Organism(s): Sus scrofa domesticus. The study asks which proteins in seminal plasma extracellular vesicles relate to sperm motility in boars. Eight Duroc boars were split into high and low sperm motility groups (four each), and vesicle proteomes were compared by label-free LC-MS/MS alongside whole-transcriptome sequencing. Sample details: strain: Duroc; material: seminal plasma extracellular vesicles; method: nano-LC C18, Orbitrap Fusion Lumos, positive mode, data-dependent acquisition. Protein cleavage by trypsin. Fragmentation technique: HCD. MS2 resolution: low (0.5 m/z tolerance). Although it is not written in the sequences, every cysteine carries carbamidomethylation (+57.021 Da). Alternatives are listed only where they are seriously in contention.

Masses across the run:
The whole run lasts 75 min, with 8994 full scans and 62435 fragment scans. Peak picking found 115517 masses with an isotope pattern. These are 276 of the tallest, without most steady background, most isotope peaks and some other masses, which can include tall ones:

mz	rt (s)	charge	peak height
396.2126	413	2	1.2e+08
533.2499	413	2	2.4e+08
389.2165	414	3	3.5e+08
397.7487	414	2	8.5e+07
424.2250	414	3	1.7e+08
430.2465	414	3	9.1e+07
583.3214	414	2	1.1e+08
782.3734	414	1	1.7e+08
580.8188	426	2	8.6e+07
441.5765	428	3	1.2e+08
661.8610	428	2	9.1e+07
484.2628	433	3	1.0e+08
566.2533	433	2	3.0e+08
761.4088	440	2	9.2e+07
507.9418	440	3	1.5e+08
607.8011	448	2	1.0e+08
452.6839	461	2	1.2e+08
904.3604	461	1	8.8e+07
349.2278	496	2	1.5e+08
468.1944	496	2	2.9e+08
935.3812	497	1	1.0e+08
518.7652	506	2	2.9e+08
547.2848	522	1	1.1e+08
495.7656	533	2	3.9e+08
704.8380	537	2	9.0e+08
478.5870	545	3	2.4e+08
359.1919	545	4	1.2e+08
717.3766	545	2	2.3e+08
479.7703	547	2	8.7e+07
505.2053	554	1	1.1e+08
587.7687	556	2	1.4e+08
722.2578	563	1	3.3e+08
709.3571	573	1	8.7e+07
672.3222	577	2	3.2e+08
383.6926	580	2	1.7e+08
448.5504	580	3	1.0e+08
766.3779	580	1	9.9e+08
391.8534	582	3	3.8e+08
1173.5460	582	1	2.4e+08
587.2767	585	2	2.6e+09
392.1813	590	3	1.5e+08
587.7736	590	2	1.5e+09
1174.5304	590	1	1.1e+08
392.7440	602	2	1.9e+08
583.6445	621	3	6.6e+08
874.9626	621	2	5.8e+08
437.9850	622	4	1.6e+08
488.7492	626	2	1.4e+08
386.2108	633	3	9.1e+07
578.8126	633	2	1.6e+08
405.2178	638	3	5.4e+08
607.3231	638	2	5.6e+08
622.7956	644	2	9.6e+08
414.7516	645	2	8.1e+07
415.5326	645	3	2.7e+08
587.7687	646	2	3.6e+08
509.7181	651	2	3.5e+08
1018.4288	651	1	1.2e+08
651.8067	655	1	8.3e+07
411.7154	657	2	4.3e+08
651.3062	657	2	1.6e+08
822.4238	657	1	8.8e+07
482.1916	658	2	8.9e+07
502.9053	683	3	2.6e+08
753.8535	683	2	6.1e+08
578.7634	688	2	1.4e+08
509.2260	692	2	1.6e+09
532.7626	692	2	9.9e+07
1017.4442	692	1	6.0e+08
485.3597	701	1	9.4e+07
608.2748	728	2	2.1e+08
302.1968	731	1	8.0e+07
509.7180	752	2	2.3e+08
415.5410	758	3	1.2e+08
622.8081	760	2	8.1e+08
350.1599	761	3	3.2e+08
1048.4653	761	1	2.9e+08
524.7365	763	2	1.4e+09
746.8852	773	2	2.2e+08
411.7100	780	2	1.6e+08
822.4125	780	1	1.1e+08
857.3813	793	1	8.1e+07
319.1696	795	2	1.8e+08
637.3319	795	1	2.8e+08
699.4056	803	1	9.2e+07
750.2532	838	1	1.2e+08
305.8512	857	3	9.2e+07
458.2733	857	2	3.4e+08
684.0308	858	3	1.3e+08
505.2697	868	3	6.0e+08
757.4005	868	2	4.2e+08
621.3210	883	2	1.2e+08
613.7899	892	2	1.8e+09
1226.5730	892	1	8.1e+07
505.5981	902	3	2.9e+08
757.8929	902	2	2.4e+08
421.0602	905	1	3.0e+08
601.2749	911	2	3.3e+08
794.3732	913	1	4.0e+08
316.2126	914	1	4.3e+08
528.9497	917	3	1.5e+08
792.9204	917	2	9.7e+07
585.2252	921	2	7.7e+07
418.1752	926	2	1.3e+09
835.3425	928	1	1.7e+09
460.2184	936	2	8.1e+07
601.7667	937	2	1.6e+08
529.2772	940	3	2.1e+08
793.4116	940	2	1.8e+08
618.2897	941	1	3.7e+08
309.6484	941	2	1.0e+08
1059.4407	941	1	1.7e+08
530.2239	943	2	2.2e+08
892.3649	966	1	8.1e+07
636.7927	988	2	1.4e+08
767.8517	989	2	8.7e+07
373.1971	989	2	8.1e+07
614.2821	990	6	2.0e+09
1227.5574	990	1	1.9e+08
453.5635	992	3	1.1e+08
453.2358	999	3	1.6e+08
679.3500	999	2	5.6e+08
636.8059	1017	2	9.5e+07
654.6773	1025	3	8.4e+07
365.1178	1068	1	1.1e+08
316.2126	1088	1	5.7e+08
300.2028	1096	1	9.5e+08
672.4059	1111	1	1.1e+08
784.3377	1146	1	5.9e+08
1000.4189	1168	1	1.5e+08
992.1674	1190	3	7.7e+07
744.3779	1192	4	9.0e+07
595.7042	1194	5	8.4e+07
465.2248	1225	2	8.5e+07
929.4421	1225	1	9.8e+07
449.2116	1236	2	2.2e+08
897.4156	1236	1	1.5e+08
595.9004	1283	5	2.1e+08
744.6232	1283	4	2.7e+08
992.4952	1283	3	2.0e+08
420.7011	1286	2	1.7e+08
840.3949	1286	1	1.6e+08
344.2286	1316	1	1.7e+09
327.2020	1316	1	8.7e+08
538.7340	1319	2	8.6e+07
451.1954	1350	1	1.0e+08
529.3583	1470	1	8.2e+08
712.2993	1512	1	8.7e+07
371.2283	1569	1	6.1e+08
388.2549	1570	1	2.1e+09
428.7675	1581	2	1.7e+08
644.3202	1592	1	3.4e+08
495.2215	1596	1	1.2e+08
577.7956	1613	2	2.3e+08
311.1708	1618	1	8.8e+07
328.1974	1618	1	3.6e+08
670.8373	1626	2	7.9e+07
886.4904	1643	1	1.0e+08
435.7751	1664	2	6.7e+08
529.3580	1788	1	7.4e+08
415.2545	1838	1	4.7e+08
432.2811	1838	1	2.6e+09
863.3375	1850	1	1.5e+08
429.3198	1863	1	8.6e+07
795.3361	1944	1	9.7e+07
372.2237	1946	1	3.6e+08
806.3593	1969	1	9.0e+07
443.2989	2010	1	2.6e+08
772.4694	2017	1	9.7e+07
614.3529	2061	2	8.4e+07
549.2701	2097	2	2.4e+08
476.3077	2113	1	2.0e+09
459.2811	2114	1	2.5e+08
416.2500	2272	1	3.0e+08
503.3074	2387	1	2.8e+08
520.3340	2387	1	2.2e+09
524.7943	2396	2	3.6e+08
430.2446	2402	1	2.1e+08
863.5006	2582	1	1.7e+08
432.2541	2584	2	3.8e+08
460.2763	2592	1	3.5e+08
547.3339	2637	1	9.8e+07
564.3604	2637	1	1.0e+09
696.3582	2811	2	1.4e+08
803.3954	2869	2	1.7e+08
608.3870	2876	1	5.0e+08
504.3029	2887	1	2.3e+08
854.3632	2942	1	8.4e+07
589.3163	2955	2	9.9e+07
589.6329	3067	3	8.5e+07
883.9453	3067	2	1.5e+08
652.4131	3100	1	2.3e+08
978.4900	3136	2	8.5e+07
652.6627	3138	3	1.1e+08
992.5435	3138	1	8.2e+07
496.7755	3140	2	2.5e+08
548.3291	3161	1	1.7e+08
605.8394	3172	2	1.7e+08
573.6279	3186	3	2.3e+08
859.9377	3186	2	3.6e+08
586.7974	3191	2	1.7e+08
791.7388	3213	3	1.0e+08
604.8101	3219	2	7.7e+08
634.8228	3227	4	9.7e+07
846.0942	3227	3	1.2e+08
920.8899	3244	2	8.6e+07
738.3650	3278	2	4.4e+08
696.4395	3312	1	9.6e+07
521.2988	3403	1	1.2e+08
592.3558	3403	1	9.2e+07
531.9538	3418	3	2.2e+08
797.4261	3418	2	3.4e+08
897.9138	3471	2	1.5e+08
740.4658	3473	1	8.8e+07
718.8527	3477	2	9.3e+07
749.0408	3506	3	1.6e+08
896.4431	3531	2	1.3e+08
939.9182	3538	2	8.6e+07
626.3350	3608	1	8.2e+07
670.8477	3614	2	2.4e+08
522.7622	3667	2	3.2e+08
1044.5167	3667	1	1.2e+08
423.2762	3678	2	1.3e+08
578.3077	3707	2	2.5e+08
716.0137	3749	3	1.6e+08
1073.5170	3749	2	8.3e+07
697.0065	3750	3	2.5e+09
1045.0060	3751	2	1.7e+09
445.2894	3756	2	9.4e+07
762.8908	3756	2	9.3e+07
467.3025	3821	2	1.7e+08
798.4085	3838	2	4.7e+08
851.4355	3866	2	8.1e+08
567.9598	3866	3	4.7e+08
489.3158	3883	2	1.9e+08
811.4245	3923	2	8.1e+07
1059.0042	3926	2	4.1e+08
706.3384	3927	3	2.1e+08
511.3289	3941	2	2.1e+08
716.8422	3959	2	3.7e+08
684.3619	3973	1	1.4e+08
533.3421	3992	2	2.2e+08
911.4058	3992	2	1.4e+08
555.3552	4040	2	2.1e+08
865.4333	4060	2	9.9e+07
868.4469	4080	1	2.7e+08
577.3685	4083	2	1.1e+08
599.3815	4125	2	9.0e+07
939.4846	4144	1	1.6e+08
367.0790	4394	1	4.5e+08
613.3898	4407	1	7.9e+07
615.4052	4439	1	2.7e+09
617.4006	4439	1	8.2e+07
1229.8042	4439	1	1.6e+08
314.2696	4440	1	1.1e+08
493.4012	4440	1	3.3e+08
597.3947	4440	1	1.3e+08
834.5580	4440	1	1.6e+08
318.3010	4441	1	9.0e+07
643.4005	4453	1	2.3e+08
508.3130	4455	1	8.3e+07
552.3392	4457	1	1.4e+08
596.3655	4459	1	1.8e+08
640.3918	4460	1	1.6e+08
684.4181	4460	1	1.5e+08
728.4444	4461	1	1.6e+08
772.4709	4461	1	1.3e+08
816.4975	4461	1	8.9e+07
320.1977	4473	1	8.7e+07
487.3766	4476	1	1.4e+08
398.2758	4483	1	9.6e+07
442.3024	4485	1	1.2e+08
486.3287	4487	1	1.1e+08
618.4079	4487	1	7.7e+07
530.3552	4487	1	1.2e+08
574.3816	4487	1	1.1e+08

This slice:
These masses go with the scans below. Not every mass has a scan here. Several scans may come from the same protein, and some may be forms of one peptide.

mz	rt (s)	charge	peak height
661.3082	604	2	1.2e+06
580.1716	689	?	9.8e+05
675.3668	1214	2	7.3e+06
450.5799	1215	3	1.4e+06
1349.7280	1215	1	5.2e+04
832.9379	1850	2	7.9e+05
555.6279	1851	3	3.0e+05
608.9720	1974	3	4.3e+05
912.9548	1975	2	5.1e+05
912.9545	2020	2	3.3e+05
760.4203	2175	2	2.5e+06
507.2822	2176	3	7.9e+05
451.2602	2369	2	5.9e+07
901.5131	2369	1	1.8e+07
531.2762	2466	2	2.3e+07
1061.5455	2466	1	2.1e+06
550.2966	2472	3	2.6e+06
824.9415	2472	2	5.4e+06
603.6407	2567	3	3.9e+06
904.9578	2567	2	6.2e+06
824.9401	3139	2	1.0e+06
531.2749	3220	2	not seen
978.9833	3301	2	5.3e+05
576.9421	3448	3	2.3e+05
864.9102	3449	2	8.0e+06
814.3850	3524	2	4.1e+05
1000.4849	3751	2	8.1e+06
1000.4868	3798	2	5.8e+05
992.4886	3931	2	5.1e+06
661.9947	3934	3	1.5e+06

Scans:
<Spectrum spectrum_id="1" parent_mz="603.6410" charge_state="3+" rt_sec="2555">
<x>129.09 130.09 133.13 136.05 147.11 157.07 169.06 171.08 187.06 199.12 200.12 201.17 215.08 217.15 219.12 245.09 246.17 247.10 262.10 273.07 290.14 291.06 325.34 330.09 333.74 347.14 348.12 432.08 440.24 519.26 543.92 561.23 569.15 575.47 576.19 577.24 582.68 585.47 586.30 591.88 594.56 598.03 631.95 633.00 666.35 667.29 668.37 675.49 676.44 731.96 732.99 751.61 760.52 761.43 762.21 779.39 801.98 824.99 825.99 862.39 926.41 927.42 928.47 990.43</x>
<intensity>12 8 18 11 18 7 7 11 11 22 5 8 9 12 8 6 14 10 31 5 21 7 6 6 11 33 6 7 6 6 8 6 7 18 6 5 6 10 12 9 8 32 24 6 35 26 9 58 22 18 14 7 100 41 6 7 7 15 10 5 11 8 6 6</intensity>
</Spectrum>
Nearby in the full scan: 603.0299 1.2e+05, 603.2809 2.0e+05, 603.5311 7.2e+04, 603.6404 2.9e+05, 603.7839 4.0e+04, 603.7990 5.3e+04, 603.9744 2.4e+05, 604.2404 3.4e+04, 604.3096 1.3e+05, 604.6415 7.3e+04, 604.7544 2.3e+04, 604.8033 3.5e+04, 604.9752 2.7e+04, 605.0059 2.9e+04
ID: CEGLSILNRGSSGMTVK
Estimated confidence: high, 99%
Peak assignments: 147.11 -> y1, 246.17 -> y2, 575.47 -> y11^2+, 631.95 -> y12^2+, 675.49 -> y13^2+, 760.52 -> y15^2+, 824.99 -> y16^2+, 290.14 -> b2, 666.35 -> b13^2+, 129.09 -> y1-H2O, 585.47 -> b11-H2O^2+, 133.13 -> a1, 262.10 -> a2, 347.14 -> b3 or y3, 731.96 -> b14^2+ or y14^2+

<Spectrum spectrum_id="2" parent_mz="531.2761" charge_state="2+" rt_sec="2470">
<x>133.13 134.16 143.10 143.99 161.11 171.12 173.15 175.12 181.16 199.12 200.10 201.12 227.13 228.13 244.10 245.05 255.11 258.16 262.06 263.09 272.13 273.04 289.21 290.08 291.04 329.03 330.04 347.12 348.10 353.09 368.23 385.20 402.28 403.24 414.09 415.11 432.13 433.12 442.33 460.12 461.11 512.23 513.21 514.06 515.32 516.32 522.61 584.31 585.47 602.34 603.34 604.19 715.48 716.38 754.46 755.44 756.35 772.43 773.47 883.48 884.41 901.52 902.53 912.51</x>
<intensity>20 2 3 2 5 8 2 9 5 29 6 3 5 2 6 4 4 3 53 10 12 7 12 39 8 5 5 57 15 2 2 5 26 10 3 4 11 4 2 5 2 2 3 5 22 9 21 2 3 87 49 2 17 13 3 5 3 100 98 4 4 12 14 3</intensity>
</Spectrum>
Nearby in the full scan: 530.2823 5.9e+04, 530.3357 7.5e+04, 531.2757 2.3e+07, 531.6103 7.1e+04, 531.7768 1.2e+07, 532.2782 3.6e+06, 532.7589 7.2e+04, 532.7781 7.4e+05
ID: CEGLSILNR
Estimated confidence: high, 99%
Peak assignments: 175.12 -> y1, 289.21 -> y2, 402.28 -> y3, 515.32 -> y4, 258.16 -> y4^2+, 602.34 -> y5, 715.48 -> y6, 772.43 -> y7, 901.52 -> y8, 290.08 -> b2, 347.12 -> b3, 460.12 -> b4, 385.20 -> y3-NH3, 584.31 -> y5-H2O, 754.46 -> y7-H2O, 883.48 -> y8-H2O, 884.41 -> y8-NH3, 329.03 -> b3-H2O, 133.13 -> a1, 262.06 -> a2, 272.13 -> y2-NH3 or b2-H2O, 522.61 -> precursor-H2O^2+, 403.24 -> y3 M+1, 516.32 -> y4 M+1

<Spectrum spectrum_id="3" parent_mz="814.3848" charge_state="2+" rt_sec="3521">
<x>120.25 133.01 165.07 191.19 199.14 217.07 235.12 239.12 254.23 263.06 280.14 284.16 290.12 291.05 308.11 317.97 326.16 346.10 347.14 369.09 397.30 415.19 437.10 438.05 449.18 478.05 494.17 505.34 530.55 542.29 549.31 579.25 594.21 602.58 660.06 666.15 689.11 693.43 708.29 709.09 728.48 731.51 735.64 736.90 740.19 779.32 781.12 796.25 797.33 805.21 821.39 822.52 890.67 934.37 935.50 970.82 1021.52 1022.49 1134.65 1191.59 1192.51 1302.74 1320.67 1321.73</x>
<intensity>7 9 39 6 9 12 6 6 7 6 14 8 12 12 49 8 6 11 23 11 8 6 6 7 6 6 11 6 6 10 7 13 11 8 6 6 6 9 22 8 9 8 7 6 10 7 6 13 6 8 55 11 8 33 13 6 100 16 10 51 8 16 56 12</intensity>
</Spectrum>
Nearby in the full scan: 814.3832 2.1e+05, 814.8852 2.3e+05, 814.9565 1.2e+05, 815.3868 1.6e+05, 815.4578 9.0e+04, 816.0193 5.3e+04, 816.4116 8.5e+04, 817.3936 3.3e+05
ID: FCEGLSILNRGSSGM
Estimated confidence: high, 99%
Peak assignments: 438.05 -> y5, 594.21 -> y6, 708.29 -> y7, 821.39 -> y8, 934.37 -> y9, 1021.52 -> y10, 1134.65 -> y11, 1191.59 -> y12, 1320.67 -> y13, 308.11 -> b2, 437.10 -> b3, 494.17 -> b4, 133.01 -> y1-NH3, 1302.74 -> y13-H2O, 290.12 -> b2-H2O, 280.14 -> a2, 579.25 -> a5, 666.15 -> a6, 779.32 -> a7, 805.21 -> precursor-H2O^2+, 709.09 -> y7 M+1, 822.52 -> y8 M+1, 935.50 -> y9 M+1, 1022.49 -> y10 M+1, 1192.51 -> y12 M+1, 1321.73 -> y13 M+1

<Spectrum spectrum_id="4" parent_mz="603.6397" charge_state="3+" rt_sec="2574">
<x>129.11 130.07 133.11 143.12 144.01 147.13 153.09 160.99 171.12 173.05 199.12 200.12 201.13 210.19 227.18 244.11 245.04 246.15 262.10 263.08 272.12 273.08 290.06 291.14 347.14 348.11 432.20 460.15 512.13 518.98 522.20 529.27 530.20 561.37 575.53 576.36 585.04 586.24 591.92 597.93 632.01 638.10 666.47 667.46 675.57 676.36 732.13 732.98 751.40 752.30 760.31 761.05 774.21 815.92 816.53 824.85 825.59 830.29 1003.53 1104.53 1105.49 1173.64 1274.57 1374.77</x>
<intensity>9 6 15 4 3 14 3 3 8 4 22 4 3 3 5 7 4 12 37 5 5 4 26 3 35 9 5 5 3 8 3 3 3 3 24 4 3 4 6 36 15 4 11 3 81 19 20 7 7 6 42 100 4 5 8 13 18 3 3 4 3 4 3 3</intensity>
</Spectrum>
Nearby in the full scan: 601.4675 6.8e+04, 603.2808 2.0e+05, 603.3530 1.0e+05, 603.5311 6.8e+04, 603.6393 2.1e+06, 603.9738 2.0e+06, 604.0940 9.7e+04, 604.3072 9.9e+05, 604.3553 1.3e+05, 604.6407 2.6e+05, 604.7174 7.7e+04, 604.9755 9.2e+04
The same precursor as scan 1 and at about the same time. Shared peaks include that scan's b2, y1, y2, y11^2+, y12^2+, y13^2+, y15^2+ and y16^2+.
ID: CEGLSILNRGSSGMTVK
Estimated confidence: high, 99%
Peak assignments: 147.13 -> y1, 246.15 -> y2, 518.98 -> y10^2+, 575.53 -> y11^2+, 632.01 -> y12^2+, 675.57 -> y13^2+, 760.31 -> y15^2+, 824.85 -> y16^2+, 290.06 -> b2, 460.15 -> b4, 522.20 -> b9^2+, 1274.57 -> b12, 129.11 -> y1-H2O, 751.40 -> y15-H2O^2+, 815.92 -> y16-H2O^2+, 272.12 -> b2-H2O, 529.27 -> b5-H2O, 133.11 -> a1, 262.10 -> a2, 432.20 -> a4, 347.14 -> y3 or b3, 666.47 -> b13^2+ or y13-H2O^2+, 732.13 -> y14^2+ or b14^2+, 597.93 -> precursor-H2O^3+

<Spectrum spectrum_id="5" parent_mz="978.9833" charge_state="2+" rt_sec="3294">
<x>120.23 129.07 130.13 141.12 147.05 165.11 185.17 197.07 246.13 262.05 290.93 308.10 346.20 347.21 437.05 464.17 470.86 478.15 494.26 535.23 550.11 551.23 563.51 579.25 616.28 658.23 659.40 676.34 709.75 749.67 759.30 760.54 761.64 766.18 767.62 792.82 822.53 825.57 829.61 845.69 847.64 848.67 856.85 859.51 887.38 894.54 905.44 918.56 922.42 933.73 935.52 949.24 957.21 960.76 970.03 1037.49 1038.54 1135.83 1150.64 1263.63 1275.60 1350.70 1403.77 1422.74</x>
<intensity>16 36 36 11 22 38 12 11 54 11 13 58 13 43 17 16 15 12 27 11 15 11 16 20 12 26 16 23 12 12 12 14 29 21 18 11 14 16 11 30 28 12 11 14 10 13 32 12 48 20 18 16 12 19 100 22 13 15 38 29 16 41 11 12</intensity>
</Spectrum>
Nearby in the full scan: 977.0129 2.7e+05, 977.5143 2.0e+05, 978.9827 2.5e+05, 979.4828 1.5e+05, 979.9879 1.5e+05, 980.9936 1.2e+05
Relative to scan 4, this peptide measures about 148.05 Da heavier. The peaks in common include that scan's y1 and y2. Shifted by that mass: that scan's b12 to 1422.74 (b13 here).
ID: FCEGLSILN[Deamidated]RGSSGMTVK
Estimated confidence: high, 99%
Peak assignments: 147.05 -> y1, 246.13 -> y2, 347.21 -> y3, 478.15 -> y4, 535.23 -> y5, 922.42 -> y9, 1037.49 -> y10, 1150.64 -> y11, 1263.63 -> y12, 1350.70 -> y13, 825.57 -> y16^2+, 905.44 -> y17^2+, 308.10 -> b2, 437.05 -> b3, 494.26 -> b4, 1422.74 -> b13, 129.07 -> y1-H2O, 579.25 -> a5, 676.34 -> b6-H2O or y13^2+, 970.03 -> precursor-H2O^2+, 1038.54 -> y10 M+1

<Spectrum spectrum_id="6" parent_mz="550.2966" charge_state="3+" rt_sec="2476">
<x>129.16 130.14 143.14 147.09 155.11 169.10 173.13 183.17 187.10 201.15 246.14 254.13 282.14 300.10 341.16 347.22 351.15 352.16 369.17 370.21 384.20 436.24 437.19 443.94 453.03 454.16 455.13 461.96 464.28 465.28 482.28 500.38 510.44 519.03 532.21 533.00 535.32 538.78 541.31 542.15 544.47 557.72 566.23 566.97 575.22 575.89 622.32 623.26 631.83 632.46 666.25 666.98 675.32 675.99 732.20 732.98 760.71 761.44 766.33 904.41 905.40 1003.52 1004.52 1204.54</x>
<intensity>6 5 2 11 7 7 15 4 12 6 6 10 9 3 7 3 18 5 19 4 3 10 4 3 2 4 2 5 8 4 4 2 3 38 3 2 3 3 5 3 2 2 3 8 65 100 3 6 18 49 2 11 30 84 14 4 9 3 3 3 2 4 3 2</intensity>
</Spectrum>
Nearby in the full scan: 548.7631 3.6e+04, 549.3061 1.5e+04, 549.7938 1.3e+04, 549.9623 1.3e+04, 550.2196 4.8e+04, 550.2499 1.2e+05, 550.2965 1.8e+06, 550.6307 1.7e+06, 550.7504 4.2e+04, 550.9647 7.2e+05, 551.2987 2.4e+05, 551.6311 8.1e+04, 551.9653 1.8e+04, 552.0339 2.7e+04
Compared with scan 4, this peptide measures about 160.03 Da lighter. The peaks in common include scan 4's y1, y2, y10^2+, y11^2+, y12^2+, y13^2+ and y15^2+. Moved by the same mass: that scan's b4 to 300.10 (b3 here).
ID: EGLSILNRGSSGMTVK
Estimated confidence: high, 99%
Peak assignments: 147.09 -> y1, 246.14 -> y2, 347.22 -> y3, 535.32 -> y5, 622.32 -> y6, 766.33 -> y8, 519.03 -> y10^2+, 575.22 -> y11^2+, 631.83 -> y12^2+, 675.32 -> y13^2+, 732.20 -> y14^2+, 760.71 -> y15^2+, 187.10 -> b2, 300.10 -> b3, 500.38 -> b5, 557.72 -> b11^2+, 129.16 -> y1-H2O, 169.10 -> b2-H2O, 282.14 -> b3-H2O, 369.17 -> b4-H2O, 370.21 -> b4-H2O M+1

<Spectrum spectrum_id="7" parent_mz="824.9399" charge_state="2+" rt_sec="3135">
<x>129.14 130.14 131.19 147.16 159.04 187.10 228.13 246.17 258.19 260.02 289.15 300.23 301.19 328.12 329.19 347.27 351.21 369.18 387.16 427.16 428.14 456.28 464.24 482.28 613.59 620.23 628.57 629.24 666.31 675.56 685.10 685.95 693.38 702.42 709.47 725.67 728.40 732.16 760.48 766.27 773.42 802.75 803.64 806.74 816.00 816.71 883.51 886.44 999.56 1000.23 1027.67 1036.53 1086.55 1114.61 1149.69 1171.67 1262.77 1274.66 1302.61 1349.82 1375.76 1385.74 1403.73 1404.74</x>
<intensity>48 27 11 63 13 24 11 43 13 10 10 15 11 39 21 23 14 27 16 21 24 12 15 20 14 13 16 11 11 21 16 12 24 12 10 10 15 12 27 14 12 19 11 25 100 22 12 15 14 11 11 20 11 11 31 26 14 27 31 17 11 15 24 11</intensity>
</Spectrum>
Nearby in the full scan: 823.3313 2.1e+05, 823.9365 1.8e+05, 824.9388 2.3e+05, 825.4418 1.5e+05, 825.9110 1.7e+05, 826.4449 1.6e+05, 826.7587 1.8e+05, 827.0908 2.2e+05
Same neutral mass as scan 6, in a different charge state, but 11 min later. Recurring here: that scan's b3, y1, y2, y3, y8, y13^2+, y14^2+ and y15^2+.
ID: EGLSILNRGSSGMTVK
Estimated confidence: high, 99%
Peak assignments: 147.16 -> y1, 246.17 -> y2, 347.27 -> y3, 766.27 -> y8, 1036.53 -> y10, 1149.69 -> y11, 1262.77 -> y12, 1349.82 -> y13, 675.56 -> y13^2+, 732.16 -> y14^2+, 760.48 -> y15^2+, 187.10 -> b2, 300.23 -> b3, 387.16 -> b4, 883.51 -> b8, 1027.67 -> b10, 1114.61 -> b11, 1171.67 -> b12, 1302.61 -> b13, 1403.73 -> b14, 702.42 -> b14^2+, 129.14 -> y1-H2O, 228.13 -> y2-H2O, 369.18 -> b4-H2O, 482.28 -> b5-H2O, 1385.74 -> b14-H2O, 159.04 -> a2, 999.56 -> a10, 1274.66 -> a13, 1375.76 -> a14, 709.47 -> b7-H2O or y7, 816.00 -> precursor-H2O^2+, 1404.74 -> b14 M+1

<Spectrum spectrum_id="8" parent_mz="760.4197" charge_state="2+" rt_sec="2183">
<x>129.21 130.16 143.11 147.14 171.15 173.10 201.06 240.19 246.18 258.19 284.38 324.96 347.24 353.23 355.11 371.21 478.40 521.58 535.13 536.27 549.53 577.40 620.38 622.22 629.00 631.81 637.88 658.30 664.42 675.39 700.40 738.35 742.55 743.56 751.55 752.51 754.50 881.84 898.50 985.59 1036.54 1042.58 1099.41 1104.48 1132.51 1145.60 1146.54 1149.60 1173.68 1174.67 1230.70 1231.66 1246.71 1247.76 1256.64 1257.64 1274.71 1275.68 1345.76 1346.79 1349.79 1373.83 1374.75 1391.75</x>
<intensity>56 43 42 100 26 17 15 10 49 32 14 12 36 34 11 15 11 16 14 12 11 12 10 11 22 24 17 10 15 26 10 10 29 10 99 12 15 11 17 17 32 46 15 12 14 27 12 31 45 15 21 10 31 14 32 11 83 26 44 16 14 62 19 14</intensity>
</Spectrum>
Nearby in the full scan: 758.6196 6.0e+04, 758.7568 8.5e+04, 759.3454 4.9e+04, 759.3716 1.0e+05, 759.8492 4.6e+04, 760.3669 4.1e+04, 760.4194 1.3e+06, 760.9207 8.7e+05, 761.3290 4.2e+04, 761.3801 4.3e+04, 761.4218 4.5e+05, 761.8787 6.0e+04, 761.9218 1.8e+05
Against scan 7, the neutral mass is about 129.04 Da lighter. Shared peaks include scan 7's y1, y2, y3, y10, y11, y13 and y13^2+. Shifted by that mass: that scan's b3 to 171.15 (b2 here), b4 to 258.19 (b3 here), b8 to 754.50 (b7 here), b10 to 898.50 (b9 here), b11 to 985.59 (b10 here).
ID: GLSILNRGSSGMTVK
Estimated confidence: high, 99%
Peak assignments: 147.14 -> y1, 246.18 -> y2, 347.24 -> y3, 478.40 -> y4, 622.22 -> y6, 1036.54 -> y10, 1149.60 -> y11, 631.81 -> y12^2+, 1349.79 -> y13, 675.39 -> y13^2+, 171.15 -> b2, 258.19 -> b3, 371.21 -> b4, 754.50 -> b7, 898.50 -> b9, 985.59 -> b10, 1042.58 -> b11, 1173.68 -> b12, 1274.71 -> b13, 637.88 -> b13^2+, 1373.83 -> b14, 129.21 -> y1-H2O, 240.19 -> b3-H2O, 353.23 -> b4-H2O, 1256.64 -> b13-H2O, 143.11 -> a2, 1145.60 -> a12, 751.55 -> precursor-H2O^2+, 1174.67 -> b12 M+1, 1275.68 -> b13 M+1, 1374.75 -> b14 M+1

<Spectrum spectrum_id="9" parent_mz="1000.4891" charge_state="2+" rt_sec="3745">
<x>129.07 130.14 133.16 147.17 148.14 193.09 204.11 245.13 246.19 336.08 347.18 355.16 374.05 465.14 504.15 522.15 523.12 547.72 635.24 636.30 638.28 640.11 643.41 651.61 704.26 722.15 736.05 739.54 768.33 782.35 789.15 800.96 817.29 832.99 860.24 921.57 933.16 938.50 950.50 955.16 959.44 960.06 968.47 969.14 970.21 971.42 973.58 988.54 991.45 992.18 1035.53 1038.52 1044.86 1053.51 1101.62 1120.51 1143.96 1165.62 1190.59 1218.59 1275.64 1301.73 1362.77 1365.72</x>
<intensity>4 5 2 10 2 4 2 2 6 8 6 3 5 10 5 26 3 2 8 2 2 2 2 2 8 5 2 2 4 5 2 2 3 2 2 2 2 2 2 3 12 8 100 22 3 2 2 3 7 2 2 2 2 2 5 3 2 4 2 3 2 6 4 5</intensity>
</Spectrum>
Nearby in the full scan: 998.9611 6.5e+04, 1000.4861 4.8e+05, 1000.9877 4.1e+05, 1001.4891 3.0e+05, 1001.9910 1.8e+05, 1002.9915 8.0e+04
Compared with scan 5, this peptide measures about 43.01 Da heavier. The peaks in common include that scan's y1, y2 and y3.
ID: [Formyl]-FCEGLSILNRGSSGM[Oxidation]TVK
Estimated confidence: fairly high, 90%
Peak assignments: 147.17 -> y1, 246.19 -> y2, 347.18 -> y3, 638.28 -> y6, 782.35 -> y8, 938.50 -> y9, 1165.62 -> y11, 1365.72 -> y13, 768.33 -> y15^2+, 336.08 -> b2, 465.14 -> b3, 522.15 -> b4, 635.24 -> b5, 722.15 -> b6, 1218.59 -> b10, 1275.64 -> b11, 1362.77 -> b12, 129.07 -> y1-H2O, 130.14 -> y1-NH3, 504.15 -> b4-H2O, 704.26 -> b6-H2O, 817.29 -> b7-H2O, 1190.59 -> a10, 991.45 -> precursor-H2O^2+, 523.12 -> b4 M+1, 636.30 -> b5 M+1

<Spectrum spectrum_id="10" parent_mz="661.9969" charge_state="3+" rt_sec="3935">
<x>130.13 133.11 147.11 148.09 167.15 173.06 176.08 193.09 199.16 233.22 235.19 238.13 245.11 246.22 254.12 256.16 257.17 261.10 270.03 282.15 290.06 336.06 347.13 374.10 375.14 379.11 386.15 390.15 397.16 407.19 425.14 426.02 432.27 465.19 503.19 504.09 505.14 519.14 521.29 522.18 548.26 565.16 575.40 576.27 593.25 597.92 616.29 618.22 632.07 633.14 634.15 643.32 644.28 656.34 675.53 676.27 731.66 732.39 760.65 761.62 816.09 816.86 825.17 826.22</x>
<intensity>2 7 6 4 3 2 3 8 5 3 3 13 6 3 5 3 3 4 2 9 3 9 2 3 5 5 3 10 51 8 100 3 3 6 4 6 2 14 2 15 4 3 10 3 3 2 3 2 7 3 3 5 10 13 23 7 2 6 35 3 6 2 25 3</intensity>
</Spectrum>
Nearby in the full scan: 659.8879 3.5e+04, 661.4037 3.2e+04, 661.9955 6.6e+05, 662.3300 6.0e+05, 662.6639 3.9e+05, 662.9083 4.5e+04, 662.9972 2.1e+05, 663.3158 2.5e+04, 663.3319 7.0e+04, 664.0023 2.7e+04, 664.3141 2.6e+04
Relative to scan 9, the neutral mass is about 15.99 Da lighter. Shared peaks include scan 9's b2, b3, b4, y1 and y3. Shifted by that mass, divided by the ion's charge: scan 9's y15^2+ to 760.65.
ID: [Formyl]-FCEGLSILNRGSSGMTVK
Estimated confidence: fairly high, 85%
Peak assignments: 147.11 -> y1, 347.13 -> y3, 519.14 -> y10^2+, 575.40 -> y11^2+, 675.53 -> y13^2+, 760.65 -> y15^2+, 825.17 -> y16^2+, 176.08 -> b1, 336.06 -> b2, 465.19 -> b3, 522.18 -> b4, 656.34 -> precursor-H2O^3+

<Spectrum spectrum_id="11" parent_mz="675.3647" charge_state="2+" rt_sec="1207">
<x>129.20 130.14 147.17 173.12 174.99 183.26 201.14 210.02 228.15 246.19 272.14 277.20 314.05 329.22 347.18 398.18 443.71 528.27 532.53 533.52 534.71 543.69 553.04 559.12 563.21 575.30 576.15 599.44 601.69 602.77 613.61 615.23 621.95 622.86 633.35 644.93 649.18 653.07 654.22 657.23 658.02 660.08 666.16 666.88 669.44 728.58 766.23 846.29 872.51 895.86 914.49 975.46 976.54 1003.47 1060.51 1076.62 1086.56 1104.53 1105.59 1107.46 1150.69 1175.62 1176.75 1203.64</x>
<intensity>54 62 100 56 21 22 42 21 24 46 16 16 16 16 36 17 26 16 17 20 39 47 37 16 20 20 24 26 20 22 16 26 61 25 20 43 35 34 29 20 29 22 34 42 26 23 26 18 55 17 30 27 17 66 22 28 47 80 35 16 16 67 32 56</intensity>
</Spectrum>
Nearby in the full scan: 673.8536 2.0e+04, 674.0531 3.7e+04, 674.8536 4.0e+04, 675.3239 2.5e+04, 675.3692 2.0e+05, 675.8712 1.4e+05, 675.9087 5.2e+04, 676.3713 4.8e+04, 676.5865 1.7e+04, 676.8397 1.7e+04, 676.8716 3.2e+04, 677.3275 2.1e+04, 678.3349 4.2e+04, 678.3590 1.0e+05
Compared with scan 8, the neutral mass is about 170.11 Da lighter. The peaks in common include that scan's y1, y2 and y3. Shifted by that mass, divided by the ion's charge: scan 8's b4 to 201.14 (b2 here), b11 to 872.51 (b9 here), b12 to 1003.47 (b10 here), b13 to 1104.53 (b11 here), b13^2+ to 553.04 (b11^2+ here).
ID: SILNRGSSGMTVK
Estimated confidence: high, 99%
Peak assignments: 147.17 -> y1, 246.19 -> y2, 347.18 -> y3, 575.30 -> y11^2+, 201.14 -> b2, 872.51 -> b9, 1003.47 -> b10, 1104.53 -> b11, 553.04 -> b11^2+, 1203.64 -> b12, 129.20 -> y1-H2O, 130.14 -> y1-NH3, 228.15 -> y2-H2O, 329.22 -> y3-H2O, 183.26 -> b2-H2O, 1086.56 -> b11-H2O, 173.12 -> a2, 666.16 -> precursor-H2O^2+, 1105.59 -> b11 M+1

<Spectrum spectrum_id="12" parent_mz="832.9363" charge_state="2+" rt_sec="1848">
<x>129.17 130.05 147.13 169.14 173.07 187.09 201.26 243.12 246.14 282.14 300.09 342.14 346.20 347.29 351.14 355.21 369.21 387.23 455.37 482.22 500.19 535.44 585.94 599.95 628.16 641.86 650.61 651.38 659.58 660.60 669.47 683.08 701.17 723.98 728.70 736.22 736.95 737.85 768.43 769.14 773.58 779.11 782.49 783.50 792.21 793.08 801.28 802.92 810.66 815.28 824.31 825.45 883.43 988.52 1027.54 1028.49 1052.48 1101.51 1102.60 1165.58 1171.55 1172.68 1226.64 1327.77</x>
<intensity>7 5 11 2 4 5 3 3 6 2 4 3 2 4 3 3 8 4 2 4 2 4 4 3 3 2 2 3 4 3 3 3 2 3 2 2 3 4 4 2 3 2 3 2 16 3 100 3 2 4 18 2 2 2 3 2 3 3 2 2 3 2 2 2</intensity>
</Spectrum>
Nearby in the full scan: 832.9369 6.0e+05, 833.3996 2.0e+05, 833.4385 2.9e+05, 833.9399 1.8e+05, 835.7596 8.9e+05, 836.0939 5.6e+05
Against scan 6, the neutral mass is about 15.99 Da heavier. Shared peaks include that scan's b2, b3, b5, y1, y2 and y3. Shifted by that mass, divided by the ion's charge: that scan's y8 to 782.49, y15^2+ to 768.43.
ID: EGLSILNRGSSGM[Oxidation]TVK
Estimated confidence: high, 99%
Peak assignments: 147.13 -> y1, 246.14 -> y2, 347.29 -> y3, 782.49 -> y8, 1052.48 -> y10, 1165.58 -> y11, 768.43 -> y15^2+, 187.09 -> b2, 300.09 -> b3, 387.23 -> b4, 500.19 -> b5, 883.43 -> b8, 1027.54 -> b10, 1171.55 -> b12, 129.17 -> y1-H2O, 169.14 -> b2-H2O, 282.14 -> b3-H2O, 369.21 -> b4-H2O, 482.22 -> b5-H2O, 1172.68 -> b12 M+1

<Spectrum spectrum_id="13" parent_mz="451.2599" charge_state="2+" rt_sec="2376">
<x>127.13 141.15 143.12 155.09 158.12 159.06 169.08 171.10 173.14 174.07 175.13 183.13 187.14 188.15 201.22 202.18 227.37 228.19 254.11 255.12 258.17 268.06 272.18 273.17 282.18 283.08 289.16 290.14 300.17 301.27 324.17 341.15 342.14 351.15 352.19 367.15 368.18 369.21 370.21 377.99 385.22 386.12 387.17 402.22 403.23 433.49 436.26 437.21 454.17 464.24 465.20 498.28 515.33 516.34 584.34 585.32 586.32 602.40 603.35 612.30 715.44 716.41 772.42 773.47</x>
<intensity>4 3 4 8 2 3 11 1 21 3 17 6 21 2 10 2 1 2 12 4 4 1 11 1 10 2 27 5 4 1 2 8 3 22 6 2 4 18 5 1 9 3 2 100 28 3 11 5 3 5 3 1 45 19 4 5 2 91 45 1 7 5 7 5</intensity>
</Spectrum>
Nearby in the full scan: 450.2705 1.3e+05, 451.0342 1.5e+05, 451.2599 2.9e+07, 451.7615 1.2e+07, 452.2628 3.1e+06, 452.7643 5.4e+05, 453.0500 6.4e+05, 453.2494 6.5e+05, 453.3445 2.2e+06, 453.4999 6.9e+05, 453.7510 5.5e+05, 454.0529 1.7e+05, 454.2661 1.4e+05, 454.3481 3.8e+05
Compared with scan 2, this peptide measures about 160.03 Da lighter. Shared peaks include scan 2's y1, y2, y3, y4, y4^2+, y5, y6 and y7. Moved by the same mass: scan 2's b3 to 187.14 (b2 here), b4 to 300.17 (b3 here).
ID: EGLSILNR
Estimated confidence: high, 99%
Peak assignments: 175.13 -> y1, 289.16 -> y2, 402.22 -> y3, 515.33 -> y4, 258.17 -> y4^2+, 602.40 -> y5, 715.44 -> y6, 772.42 -> y7, 187.14 -> b2, 300.17 -> b3, 385.22 -> y3-NH3, 584.34 -> y5-H2O, 169.08 -> b2-H2O, 282.18 -> b3-H2O, 369.21 -> b4-H2O, 159.06 -> a2, 272.18 -> a3 or y2-NH3, 370.21 -> b4-H2O M+1, 386.12 -> y3-NH3 M+1, 403.23 -> y3 M+1, 516.34 -> y4 M+1, 603.35 -> y5 M+1

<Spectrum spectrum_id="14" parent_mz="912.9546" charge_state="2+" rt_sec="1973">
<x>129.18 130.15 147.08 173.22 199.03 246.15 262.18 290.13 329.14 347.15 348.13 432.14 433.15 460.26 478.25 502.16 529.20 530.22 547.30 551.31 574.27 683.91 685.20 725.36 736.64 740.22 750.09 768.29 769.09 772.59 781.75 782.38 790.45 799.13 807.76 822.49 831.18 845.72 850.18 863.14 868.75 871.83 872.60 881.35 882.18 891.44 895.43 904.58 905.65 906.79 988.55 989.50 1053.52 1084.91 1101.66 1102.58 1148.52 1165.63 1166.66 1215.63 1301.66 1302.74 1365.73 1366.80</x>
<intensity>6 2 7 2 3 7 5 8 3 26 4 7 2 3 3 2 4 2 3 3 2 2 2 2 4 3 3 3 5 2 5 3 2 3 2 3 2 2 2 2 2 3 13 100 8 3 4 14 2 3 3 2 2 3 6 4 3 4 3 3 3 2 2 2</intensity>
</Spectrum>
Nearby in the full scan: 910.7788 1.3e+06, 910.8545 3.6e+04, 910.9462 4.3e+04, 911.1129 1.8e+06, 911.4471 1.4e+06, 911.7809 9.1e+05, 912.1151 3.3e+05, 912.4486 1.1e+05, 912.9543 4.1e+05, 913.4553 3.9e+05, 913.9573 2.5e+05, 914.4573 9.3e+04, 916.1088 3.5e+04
Against scan 1, this peptide measures about 15.99 Da heavier. Shared peaks include scan 1's b2, y1 and y2.
ID: CEGLSILNRGSSGM[Oxidation]TVK
Estimated confidence: high, 99%
Peak assignments: 147.08 -> y1, 246.15 -> y2, 551.31 -> y5, 725.36 -> y7, 782.38 -> y8, 1165.63 -> y11, 1365.73 -> y13, 290.13 -> b2, 347.15 -> b3, 460.26 -> b4, 547.30 -> b5, 129.18 -> y1-H2O, 1148.52 -> y11-NH3, 329.14 -> b3-H2O, 529.20 -> b5-H2O, 262.18 -> a2, 432.14 -> a4, 1166.66 -> y11 M+1, 1366.80 -> y13 M+1

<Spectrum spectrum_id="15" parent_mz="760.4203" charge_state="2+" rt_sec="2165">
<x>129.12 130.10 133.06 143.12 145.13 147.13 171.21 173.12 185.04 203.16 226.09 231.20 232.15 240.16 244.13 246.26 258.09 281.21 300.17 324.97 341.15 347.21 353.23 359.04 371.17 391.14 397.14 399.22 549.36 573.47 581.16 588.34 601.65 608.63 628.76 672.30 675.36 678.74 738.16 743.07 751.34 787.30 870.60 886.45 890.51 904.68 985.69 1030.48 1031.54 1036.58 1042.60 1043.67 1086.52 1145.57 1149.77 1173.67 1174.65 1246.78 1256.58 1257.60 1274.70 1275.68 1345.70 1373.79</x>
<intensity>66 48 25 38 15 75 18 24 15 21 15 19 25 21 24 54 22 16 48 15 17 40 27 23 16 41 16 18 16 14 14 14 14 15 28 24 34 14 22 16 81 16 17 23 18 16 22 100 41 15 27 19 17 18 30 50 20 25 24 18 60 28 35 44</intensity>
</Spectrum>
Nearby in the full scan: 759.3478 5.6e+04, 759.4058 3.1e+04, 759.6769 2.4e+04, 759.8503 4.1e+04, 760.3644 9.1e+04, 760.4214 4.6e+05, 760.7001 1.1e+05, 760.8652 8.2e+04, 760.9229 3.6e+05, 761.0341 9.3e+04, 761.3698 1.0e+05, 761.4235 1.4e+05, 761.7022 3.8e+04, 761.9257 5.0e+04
Same precursor as scan 8 and at about the same time. Recurring here: that scan's b13, b14, y1, y2, y3, y10, y11 and y13^2+.
ID: GLSILNRGSSGMTVK
Estimated confidence: high, 99%
Peak assignments: 147.13 -> y1, 246.26 -> y2, 347.21 -> y3, 1036.58 -> y10, 1149.77 -> y11, 675.36 -> y13^2+, 171.21 -> b2, 258.09 -> b3, 371.17 -> b4, 985.69 -> b10, 1042.60 -> b11, 1173.67 -> b12, 1274.70 -> b13, 1373.79 -> b14, 129.12 -> y1-H2O, 240.16 -> b3-H2O, 353.23 -> b4-H2O, 143.12 -> a2, 870.60 -> a9, 751.34 -> precursor-H2O^2+, 1043.67 -> b11 M+1, 1174.65 -> b12 M+1, 1275.68 -> b13 M+1

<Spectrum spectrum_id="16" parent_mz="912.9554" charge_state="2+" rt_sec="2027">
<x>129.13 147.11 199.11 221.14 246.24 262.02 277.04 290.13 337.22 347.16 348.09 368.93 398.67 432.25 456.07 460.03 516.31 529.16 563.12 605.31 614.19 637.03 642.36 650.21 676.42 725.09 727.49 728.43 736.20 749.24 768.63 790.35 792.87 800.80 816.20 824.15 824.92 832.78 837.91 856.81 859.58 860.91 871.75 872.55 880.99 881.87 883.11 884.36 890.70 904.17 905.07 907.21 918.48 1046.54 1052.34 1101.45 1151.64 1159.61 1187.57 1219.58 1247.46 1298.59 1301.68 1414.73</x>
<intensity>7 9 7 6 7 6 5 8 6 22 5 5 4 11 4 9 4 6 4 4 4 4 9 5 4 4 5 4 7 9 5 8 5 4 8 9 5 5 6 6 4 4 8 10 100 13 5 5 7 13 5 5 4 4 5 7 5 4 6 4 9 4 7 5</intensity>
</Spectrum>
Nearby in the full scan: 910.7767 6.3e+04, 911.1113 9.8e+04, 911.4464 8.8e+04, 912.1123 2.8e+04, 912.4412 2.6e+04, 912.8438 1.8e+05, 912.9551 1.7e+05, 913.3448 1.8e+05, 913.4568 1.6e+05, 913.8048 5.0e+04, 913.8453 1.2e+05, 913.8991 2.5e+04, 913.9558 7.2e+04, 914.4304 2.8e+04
The same precursor as scan 14. Recurring here: scan 14's b2, b4, y1 and y2.
ID: CEGLSILNRGSSGM[Oxidation]TVK
Estimated confidence: high, 99%
Peak assignments: 147.11 -> y1, 246.24 -> y2, 768.63 -> y15^2+, 290.13 -> b2, 460.03 -> b4, 1187.57 -> b11, 129.13 -> y1-H2O, 824.15 -> y16-H2O^2+, 529.16 -> b5-H2O, 642.36 -> b6-H2O, 262.02 -> a2, 432.25 -> a4, 1159.61 -> a11, 347.16 -> y3 or b3, 904.17 -> precursor-H2O^2+

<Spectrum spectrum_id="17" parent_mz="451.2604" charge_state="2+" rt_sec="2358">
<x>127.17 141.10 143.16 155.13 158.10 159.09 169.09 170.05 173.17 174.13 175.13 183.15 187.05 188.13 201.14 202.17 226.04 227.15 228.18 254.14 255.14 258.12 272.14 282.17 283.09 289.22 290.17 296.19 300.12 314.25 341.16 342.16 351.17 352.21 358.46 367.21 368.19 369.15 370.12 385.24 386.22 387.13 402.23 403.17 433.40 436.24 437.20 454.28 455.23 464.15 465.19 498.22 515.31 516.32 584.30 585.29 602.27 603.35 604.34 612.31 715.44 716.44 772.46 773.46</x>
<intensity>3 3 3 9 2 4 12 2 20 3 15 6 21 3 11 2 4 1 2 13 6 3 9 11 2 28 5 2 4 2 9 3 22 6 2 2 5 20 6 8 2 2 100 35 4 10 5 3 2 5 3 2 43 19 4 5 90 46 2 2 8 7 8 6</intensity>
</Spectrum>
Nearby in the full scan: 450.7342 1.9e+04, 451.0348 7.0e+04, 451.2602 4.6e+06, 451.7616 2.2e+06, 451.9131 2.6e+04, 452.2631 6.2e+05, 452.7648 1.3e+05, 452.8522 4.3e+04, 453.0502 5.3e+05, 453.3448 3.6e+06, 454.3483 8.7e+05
Same precursor as scan 13 and at about the same time. The peaks in common include scan 13's y1, y2, y3, y4, y4^2+, y5, y6 and y7.
ID: EGLSILNR
Estimated confidence: high, 99%
Peak assignments: 175.13 -> y1, 289.22 -> y2, 402.23 -> y3, 515.31 -> y4, 258.12 -> y4^2+, 602.27 -> y5, 715.44 -> y6, 772.46 -> y7, 187.05 -> b2, 300.12 -> b3, 385.24 -> y3-NH3, 584.30 -> y5-H2O, 169.09 -> b2-H2O, 282.17 -> b3-H2O, 369.15 -> b4-H2O, 159.09 -> a2, 272.14 -> a3 or y2-NH3, 370.12 -> b4-H2O M+1, 386.22 -> y3-NH3 M+1, 403.17 -> y3 M+1, 516.32 -> y4 M+1, 603.35 -> y5 M+1

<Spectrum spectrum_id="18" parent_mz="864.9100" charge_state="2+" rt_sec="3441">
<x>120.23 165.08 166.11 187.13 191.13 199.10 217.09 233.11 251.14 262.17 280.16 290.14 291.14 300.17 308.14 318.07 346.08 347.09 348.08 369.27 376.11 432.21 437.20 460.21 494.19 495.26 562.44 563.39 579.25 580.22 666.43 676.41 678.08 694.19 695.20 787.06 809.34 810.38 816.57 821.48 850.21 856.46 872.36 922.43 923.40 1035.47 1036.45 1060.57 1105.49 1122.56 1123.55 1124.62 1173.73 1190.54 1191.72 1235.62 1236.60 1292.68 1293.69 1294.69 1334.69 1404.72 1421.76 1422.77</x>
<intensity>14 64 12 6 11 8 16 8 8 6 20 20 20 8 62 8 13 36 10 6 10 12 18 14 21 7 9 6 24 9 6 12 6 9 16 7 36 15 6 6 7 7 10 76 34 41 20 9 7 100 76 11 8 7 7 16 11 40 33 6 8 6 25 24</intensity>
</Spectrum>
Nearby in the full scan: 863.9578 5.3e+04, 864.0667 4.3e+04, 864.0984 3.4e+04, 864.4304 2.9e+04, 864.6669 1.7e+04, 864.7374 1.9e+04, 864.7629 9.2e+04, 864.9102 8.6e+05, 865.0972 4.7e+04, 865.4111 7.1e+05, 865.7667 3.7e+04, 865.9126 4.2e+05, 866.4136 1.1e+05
Relative to scan 3, the neutral mass is about 101.05 Da heavier. Shared peaks include scan 3's b3 and b4. Moved by the same mass: scan 3's y6 to 695.20 (y7 here), y7 to 809.34 (y8 here), y8 to 922.43 (y9 here), y9 to 1035.47 (y10 here), y10 to 1122.56 (y11 here).
ID: FCEGLSILNRGSSGMT
Estimated confidence: high, 99%
Peak assignments: 251.14 -> y2, 695.20 -> y7, 809.34 -> y8, 922.43 -> y9, 1035.47 -> y10, 1122.56 -> y11, 1235.62 -> y12, 1292.68 -> y13, 1421.76 -> y14, 437.20 -> b3, 494.19 -> b4, 694.19 -> b6, 1190.54 -> b10, 1334.69 -> b12, 233.11 -> y2-H2O, 1105.49 -> y11-NH3, 676.41 -> b6-H2O, 1173.73 -> b10-NH3, 280.16 -> a2, 579.25 -> a5, 666.43 -> a6, 290.14 -> b2-H2O or y3-H2O, 308.14 -> y3 or b2, 495.26 -> b4 M+1, 810.38 -> y8 M+1, 923.40 -> y9 M+1, 1036.45 -> y10 M+1, 1123.55 -> y11 M+1, 1236.60 -> y12 M+1, 1293.69 -> y13 M+1, 1422.77 -> y14 M+1

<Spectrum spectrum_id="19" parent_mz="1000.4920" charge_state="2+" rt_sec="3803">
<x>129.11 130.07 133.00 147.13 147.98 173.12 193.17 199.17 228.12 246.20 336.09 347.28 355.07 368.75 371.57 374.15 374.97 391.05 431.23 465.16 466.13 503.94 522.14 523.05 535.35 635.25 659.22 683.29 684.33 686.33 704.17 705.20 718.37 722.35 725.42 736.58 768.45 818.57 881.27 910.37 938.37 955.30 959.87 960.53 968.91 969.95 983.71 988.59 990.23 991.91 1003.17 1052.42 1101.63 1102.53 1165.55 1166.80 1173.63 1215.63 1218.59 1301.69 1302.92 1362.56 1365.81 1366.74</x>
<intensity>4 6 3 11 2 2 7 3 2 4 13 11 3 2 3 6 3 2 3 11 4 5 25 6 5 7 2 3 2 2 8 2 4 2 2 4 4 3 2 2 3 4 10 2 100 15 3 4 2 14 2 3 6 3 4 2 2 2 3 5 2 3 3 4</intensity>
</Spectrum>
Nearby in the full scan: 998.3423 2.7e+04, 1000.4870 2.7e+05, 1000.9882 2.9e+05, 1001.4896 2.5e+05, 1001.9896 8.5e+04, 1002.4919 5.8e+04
The same precursor as scan 9. The peaks in common include that scan's b10, b12, y1, y2, y3, y11, y13 and y15^2+.
ID: [Formyl]-FCEGLSILNRGSSGM[Oxidation]TVK
Estimated confidence: fairly high, 90%
Peak assignments: 147.13 -> y1, 246.20 -> y2, 347.28 -> y3, 725.42 -> y7, 1165.55 -> y11, 1365.81 -> y13, 768.45 -> y15^2+, 336.09 -> b2, 465.16 -> b3, 522.14 -> b4, 635.25 -> b5, 722.35 -> b6, 1218.59 -> b10, 1362.56 -> b12, 129.11 -> y1-H2O, 130.07 -> y1-NH3, 228.12 -> y2-H2O, 466.13 -> b3 M+1, 523.05 -> b4 M+1

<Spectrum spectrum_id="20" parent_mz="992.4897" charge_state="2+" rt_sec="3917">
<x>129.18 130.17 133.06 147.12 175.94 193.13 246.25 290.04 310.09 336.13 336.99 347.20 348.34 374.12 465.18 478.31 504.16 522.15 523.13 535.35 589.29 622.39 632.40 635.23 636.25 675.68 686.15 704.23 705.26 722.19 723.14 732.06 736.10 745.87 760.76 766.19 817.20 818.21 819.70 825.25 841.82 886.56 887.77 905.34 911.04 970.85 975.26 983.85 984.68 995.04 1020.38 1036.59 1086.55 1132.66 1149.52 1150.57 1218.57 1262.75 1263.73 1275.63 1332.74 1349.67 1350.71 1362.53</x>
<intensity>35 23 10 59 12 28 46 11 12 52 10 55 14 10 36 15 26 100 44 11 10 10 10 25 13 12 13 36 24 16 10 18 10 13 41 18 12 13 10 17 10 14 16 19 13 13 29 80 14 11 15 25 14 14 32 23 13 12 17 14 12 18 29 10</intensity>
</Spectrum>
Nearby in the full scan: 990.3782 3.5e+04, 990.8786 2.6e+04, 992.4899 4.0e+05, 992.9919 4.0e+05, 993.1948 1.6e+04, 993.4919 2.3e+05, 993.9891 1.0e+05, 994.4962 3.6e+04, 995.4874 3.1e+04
Same neutral mass as scan 10, in a different charge state and at about the same time. Shared peaks include that scan's b1, b2, b3, b4, y1, y3 and y15^2+.
ID: [Formyl]-FCEGLSILNRGSSGMTVK
Estimated confidence: fairly high, 90%
Peak assignments: 147.12 -> y1, 246.25 -> y2, 347.20 -> y3, 478.31 -> y4, 535.35 -> y5, 622.39 -> y6, 1036.59 -> y10, 1149.52 -> y11, 1262.75 -> y12, 1349.67 -> y13, 732.06 -> y14^2+, 760.76 -> y15^2+, 175.94 -> b1, 336.13 -> b2, 465.18 -> b3, 522.15 -> b4, 635.23 -> b5, 722.19 -> b6, 1218.57 -> b10, 1275.63 -> b11, 1362.53 -> b12, 129.18 -> y1-H2O, 504.16 -> b4-H2O, 704.23 -> b6-H2O, 983.85 -> precursor-H2O^2+, 523.13 -> b4 M+1, 636.25 -> b5 M+1, 723.14 -> b6 M+1, 1150.57 -> y11 M+1

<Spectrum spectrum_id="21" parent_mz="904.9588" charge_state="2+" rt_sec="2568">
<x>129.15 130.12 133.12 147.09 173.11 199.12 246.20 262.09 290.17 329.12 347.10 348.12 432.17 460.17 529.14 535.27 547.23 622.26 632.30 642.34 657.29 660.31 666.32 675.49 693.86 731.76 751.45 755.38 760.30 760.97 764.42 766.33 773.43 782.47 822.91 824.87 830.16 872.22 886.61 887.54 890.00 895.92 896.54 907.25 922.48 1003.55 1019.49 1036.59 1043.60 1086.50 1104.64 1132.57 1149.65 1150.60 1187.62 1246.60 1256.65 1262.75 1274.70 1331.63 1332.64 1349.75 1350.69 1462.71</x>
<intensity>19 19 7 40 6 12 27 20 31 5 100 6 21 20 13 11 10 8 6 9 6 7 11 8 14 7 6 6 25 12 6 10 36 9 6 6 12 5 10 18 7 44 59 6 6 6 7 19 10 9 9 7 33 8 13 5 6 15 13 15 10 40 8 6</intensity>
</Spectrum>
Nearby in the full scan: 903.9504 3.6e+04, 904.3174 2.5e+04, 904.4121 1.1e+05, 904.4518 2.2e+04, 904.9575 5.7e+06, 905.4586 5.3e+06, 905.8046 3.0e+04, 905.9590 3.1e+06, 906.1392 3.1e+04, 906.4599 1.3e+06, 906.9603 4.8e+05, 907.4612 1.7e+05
Same neutral mass as scan 1, at another charge and at about the same time. Recurring here: that scan's b2, y1, y2 and y13^2+.
ID: CEGLSILNRGSSGMTVK
Estimated confidence: high, 99%
Peak assignments: 147.09 -> y1, 246.20 -> y2, 535.27 -> y5, 622.26 -> y6, 766.33 -> y8, 922.48 -> y9, 1036.59 -> y10, 1149.65 -> y11, 1262.75 -> y12, 1349.75 -> y13, 675.49 -> y13^2+, 290.17 -> b2, 347.10 -> b3, 460.17 -> b4, 547.23 -> b5, 660.31 -> b6, 773.43 -> b7, 887.54 -> b8, 1043.60 -> b9, 1187.62 -> b11, 1274.70 -> b12, 1331.63 -> b13, 1462.71 -> b14, 782.47 -> b15^2+, 129.15 -> y1-H2O, 130.12 -> y1-NH3, 1019.49 -> y10-NH3, 1132.57 -> y11-NH3, 751.45 -> y15-H2O^2+, 329.12 -> b3-H2O, 529.14 -> b5-H2O, 642.34 -> b6-H2O, 755.38 -> b7-H2O, 1256.65 -> b12-H2O, 133.12 -> a1, 262.09 -> a2, 432.17 -> a4, 632.30 -> a6, 1246.60 -> a12, 666.32 -> b13^2+ or y13-H2O^2+, 895.92 -> precursor-H2O^2+, 1150.60 -> y11 M+1, 1332.64 -> b13 M+1, 1350.69 -> y13 M+1

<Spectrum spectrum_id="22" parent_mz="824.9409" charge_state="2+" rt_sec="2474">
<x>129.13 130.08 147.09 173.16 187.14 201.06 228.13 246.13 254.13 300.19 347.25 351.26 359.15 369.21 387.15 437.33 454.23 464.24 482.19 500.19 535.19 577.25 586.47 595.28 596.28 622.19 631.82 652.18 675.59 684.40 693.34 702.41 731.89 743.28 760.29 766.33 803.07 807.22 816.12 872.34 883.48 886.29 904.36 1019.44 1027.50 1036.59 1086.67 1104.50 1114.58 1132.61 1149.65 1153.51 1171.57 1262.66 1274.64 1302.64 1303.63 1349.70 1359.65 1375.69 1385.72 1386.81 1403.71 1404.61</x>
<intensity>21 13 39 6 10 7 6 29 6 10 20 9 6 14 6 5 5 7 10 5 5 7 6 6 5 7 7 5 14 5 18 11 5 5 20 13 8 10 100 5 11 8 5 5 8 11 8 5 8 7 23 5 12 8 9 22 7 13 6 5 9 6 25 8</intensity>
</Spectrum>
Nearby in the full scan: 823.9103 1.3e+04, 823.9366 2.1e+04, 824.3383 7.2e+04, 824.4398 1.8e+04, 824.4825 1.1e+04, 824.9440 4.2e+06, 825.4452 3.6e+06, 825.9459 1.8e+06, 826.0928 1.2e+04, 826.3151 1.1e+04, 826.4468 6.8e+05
The same neutral mass as scan 6, at another charge and at about the same time. Shared peaks include that scan's y3, y5, y6, y8, y12^2+, y13^2+, y14^2+ and y15^2+.
ID: EGLSILNRGSSGMTVK
Estimated confidence: high, 99%
Peak assignments: 147.09 -> y1, 246.13 -> y2, 347.25 -> y3, 535.19 -> y5, 622.19 -> y6, 766.33 -> y8, 1036.59 -> y10, 1149.65 -> y11, 1262.66 -> y12, 631.82 -> y12^2+, 1349.70 -> y13, 675.59 -> y13^2+, 731.89 -> y14^2+, 760.29 -> y15^2+, 187.14 -> b2, 300.19 -> b3, 387.15 -> b4, 500.19 -> b5, 883.48 -> b8, 1027.50 -> b10, 1114.58 -> b11, 1171.57 -> b12, 1302.64 -> b13, 1403.71 -> b14, 702.41 -> b14^2+, 129.13 -> y1-H2O, 228.13 -> y2-H2O, 1019.44 -> y10-NH3, 1132.61 -> y11-NH3, 369.21 -> b4-H2O, 482.19 -> b5-H2O, 595.28 -> b6-H2O, 1153.51 -> b12-H2O, 1385.72 -> b14-H2O, 359.15 -> a4, 1274.64 -> a13, 1375.69 -> a14, 816.12 -> precursor-H2O^2+, 1303.63 -> b13 M+1, 1404.61 -> b14 M+1

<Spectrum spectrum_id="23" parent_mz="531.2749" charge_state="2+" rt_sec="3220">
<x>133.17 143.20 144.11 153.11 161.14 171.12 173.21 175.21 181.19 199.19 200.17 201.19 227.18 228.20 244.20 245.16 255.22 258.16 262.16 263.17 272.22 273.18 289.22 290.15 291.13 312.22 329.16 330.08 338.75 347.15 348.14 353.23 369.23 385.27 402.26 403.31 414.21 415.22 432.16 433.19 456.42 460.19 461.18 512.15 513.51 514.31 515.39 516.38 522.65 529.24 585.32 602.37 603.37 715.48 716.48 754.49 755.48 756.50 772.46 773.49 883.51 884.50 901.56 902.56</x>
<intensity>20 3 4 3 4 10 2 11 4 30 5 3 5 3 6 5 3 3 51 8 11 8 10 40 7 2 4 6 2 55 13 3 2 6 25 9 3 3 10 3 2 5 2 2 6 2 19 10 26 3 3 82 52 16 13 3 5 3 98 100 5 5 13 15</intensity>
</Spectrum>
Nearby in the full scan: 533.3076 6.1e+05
The same precursor as scan 2, but 12 min later. The peaks in common include scan 2's y2, y3, y4, y4^2+, y5, y6, y7 and y8.
ID: CEGLSILNR
Estimated confidence: high, 99%
Peak assignments: 175.21 -> y1, 289.22 -> y2, 402.26 -> y3, 515.39 -> y4, 258.16 -> y4^2+, 602.37 -> y5, 715.48 -> y6, 772.46 -> y7, 901.56 -> y8, 290.15 -> b2, 347.15 -> b3, 460.19 -> b4, 773.49 -> b7, 385.27 -> y3-NH3, 585.32 -> y5-NH3, 754.49 -> y7-H2O, 883.51 -> y8-H2O, 884.50 -> y8-NH3, 329.16 -> b3-H2O, 529.24 -> b5-H2O, 133.17 -> a1, 262.16 -> a2, 272.22 -> y2-NH3 or b2-H2O, 522.65 -> precursor-H2O^2+, 403.31 -> y3 M+1

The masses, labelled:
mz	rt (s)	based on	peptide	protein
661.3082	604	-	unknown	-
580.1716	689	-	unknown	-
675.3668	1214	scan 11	SILNRGSSGMTVK	Major seminal plasma glycoprotein PSP-I (P35495)
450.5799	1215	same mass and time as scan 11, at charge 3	SILNRGSSGMTVK	Major seminal plasma glycoprotein PSP-I (P35495)
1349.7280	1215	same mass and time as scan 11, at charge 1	SILNRGSSGMTVK	Major seminal plasma glycoprotein PSP-I (P35495)
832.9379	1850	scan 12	EGLSILNRGSSGM[Oxidation]TVK	Major seminal plasma glycoprotein PSP-I (P35495)
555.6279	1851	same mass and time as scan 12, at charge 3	EGLSILNRGSSGM[Oxidation]TVK	Major seminal plasma glycoprotein PSP-I (P35495)
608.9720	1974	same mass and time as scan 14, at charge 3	CEGLSILNRGSSGM[Oxidation]TVK	Major seminal plasma glycoprotein PSP-I (P35495)
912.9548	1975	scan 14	CEGLSILNRGSSGM[Oxidation]TVK	Major seminal plasma glycoprotein PSP-I (P35495)
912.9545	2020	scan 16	CEGLSILNRGSSGM[Oxidation]TVK	Major seminal plasma glycoprotein PSP-I (P35495)
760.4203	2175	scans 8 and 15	GLSILNRGSSGMTVK	Major seminal plasma glycoprotein PSP-I (P35495)
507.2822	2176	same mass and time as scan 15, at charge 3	GLSILNRGSSGMTVK	Major seminal plasma glycoprotein PSP-I (P35495)
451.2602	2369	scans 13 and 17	EGLSILNR	Major seminal plasma glycoprotein PSP-I (P35495)
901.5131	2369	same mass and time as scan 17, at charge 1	EGLSILNR	Major seminal plasma glycoprotein PSP-I (P35495)
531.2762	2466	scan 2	CEGLSILNR	Major seminal plasma glycoprotein PSP-I (P35495)
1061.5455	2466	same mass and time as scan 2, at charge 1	CEGLSILNR	Major seminal plasma glycoprotein PSP-I (P35495)
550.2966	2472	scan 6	EGLSILNRGSSGMTVK	Major seminal plasma glycoprotein PSP-I (P35495)
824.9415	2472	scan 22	EGLSILNRGSSGMTVK	Major seminal plasma glycoprotein PSP-I (P35495)
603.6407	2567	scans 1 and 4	CEGLSILNRGSSGMTVK	Major seminal plasma glycoprotein PSP-I (P35495)
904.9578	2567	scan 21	CEGLSILNRGSSGMTVK	Major seminal plasma glycoprotein PSP-I (P35495)
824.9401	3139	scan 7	EGLSILNRGSSGMTVK	Major seminal plasma glycoprotein PSP-I (P35495)
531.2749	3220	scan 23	CEGLSILNR	Major seminal plasma glycoprotein PSP-I (P35495)
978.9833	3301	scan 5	FCEGLSILN[Deamidated]RGSSGMTVK	Major seminal plasma glycoprotein PSP-I (P35495)
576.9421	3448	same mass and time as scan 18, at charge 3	FCEGLSILNRGSSGMT	Major seminal plasma glycoprotein PSP-I (P35495)
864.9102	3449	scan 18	FCEGLSILNRGSSGMT	Major seminal plasma glycoprotein PSP-I (P35495)
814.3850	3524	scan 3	FCEGLSILNRGSSGM	Major seminal plasma glycoprotein PSP-I (P35495)
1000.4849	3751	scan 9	[Formyl]-FCEGLSILNRGSSGM[Oxidation]TVK	Major seminal plasma glycoprotein PSP-I (P35495)
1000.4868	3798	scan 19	[Formyl]-FCEGLSILNRGSSGM[Oxidation]TVK	Major seminal plasma glycoprotein PSP-I (P35495)
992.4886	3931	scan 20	[Formyl]-FCEGLSILNRGSSGMTVK	Major seminal plasma glycoprotein PSP-I (P35495)
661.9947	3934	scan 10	[Formyl]-FCEGLSILNRGSSGMTVK	Major seminal plasma glycoprotein PSP-I (P35495)

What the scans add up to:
- Scans 1, 2, 3, 4, 5, 6, 7, 8, 9, 10, 11, 12, 13, 14, 15, 16, 17, 18, 19, 20, 21, 22 and 23: 9 peptides of Major seminal plasma glycoprotein PSP-I (P35495). These scans cover residues 94-111 of its 133 residues.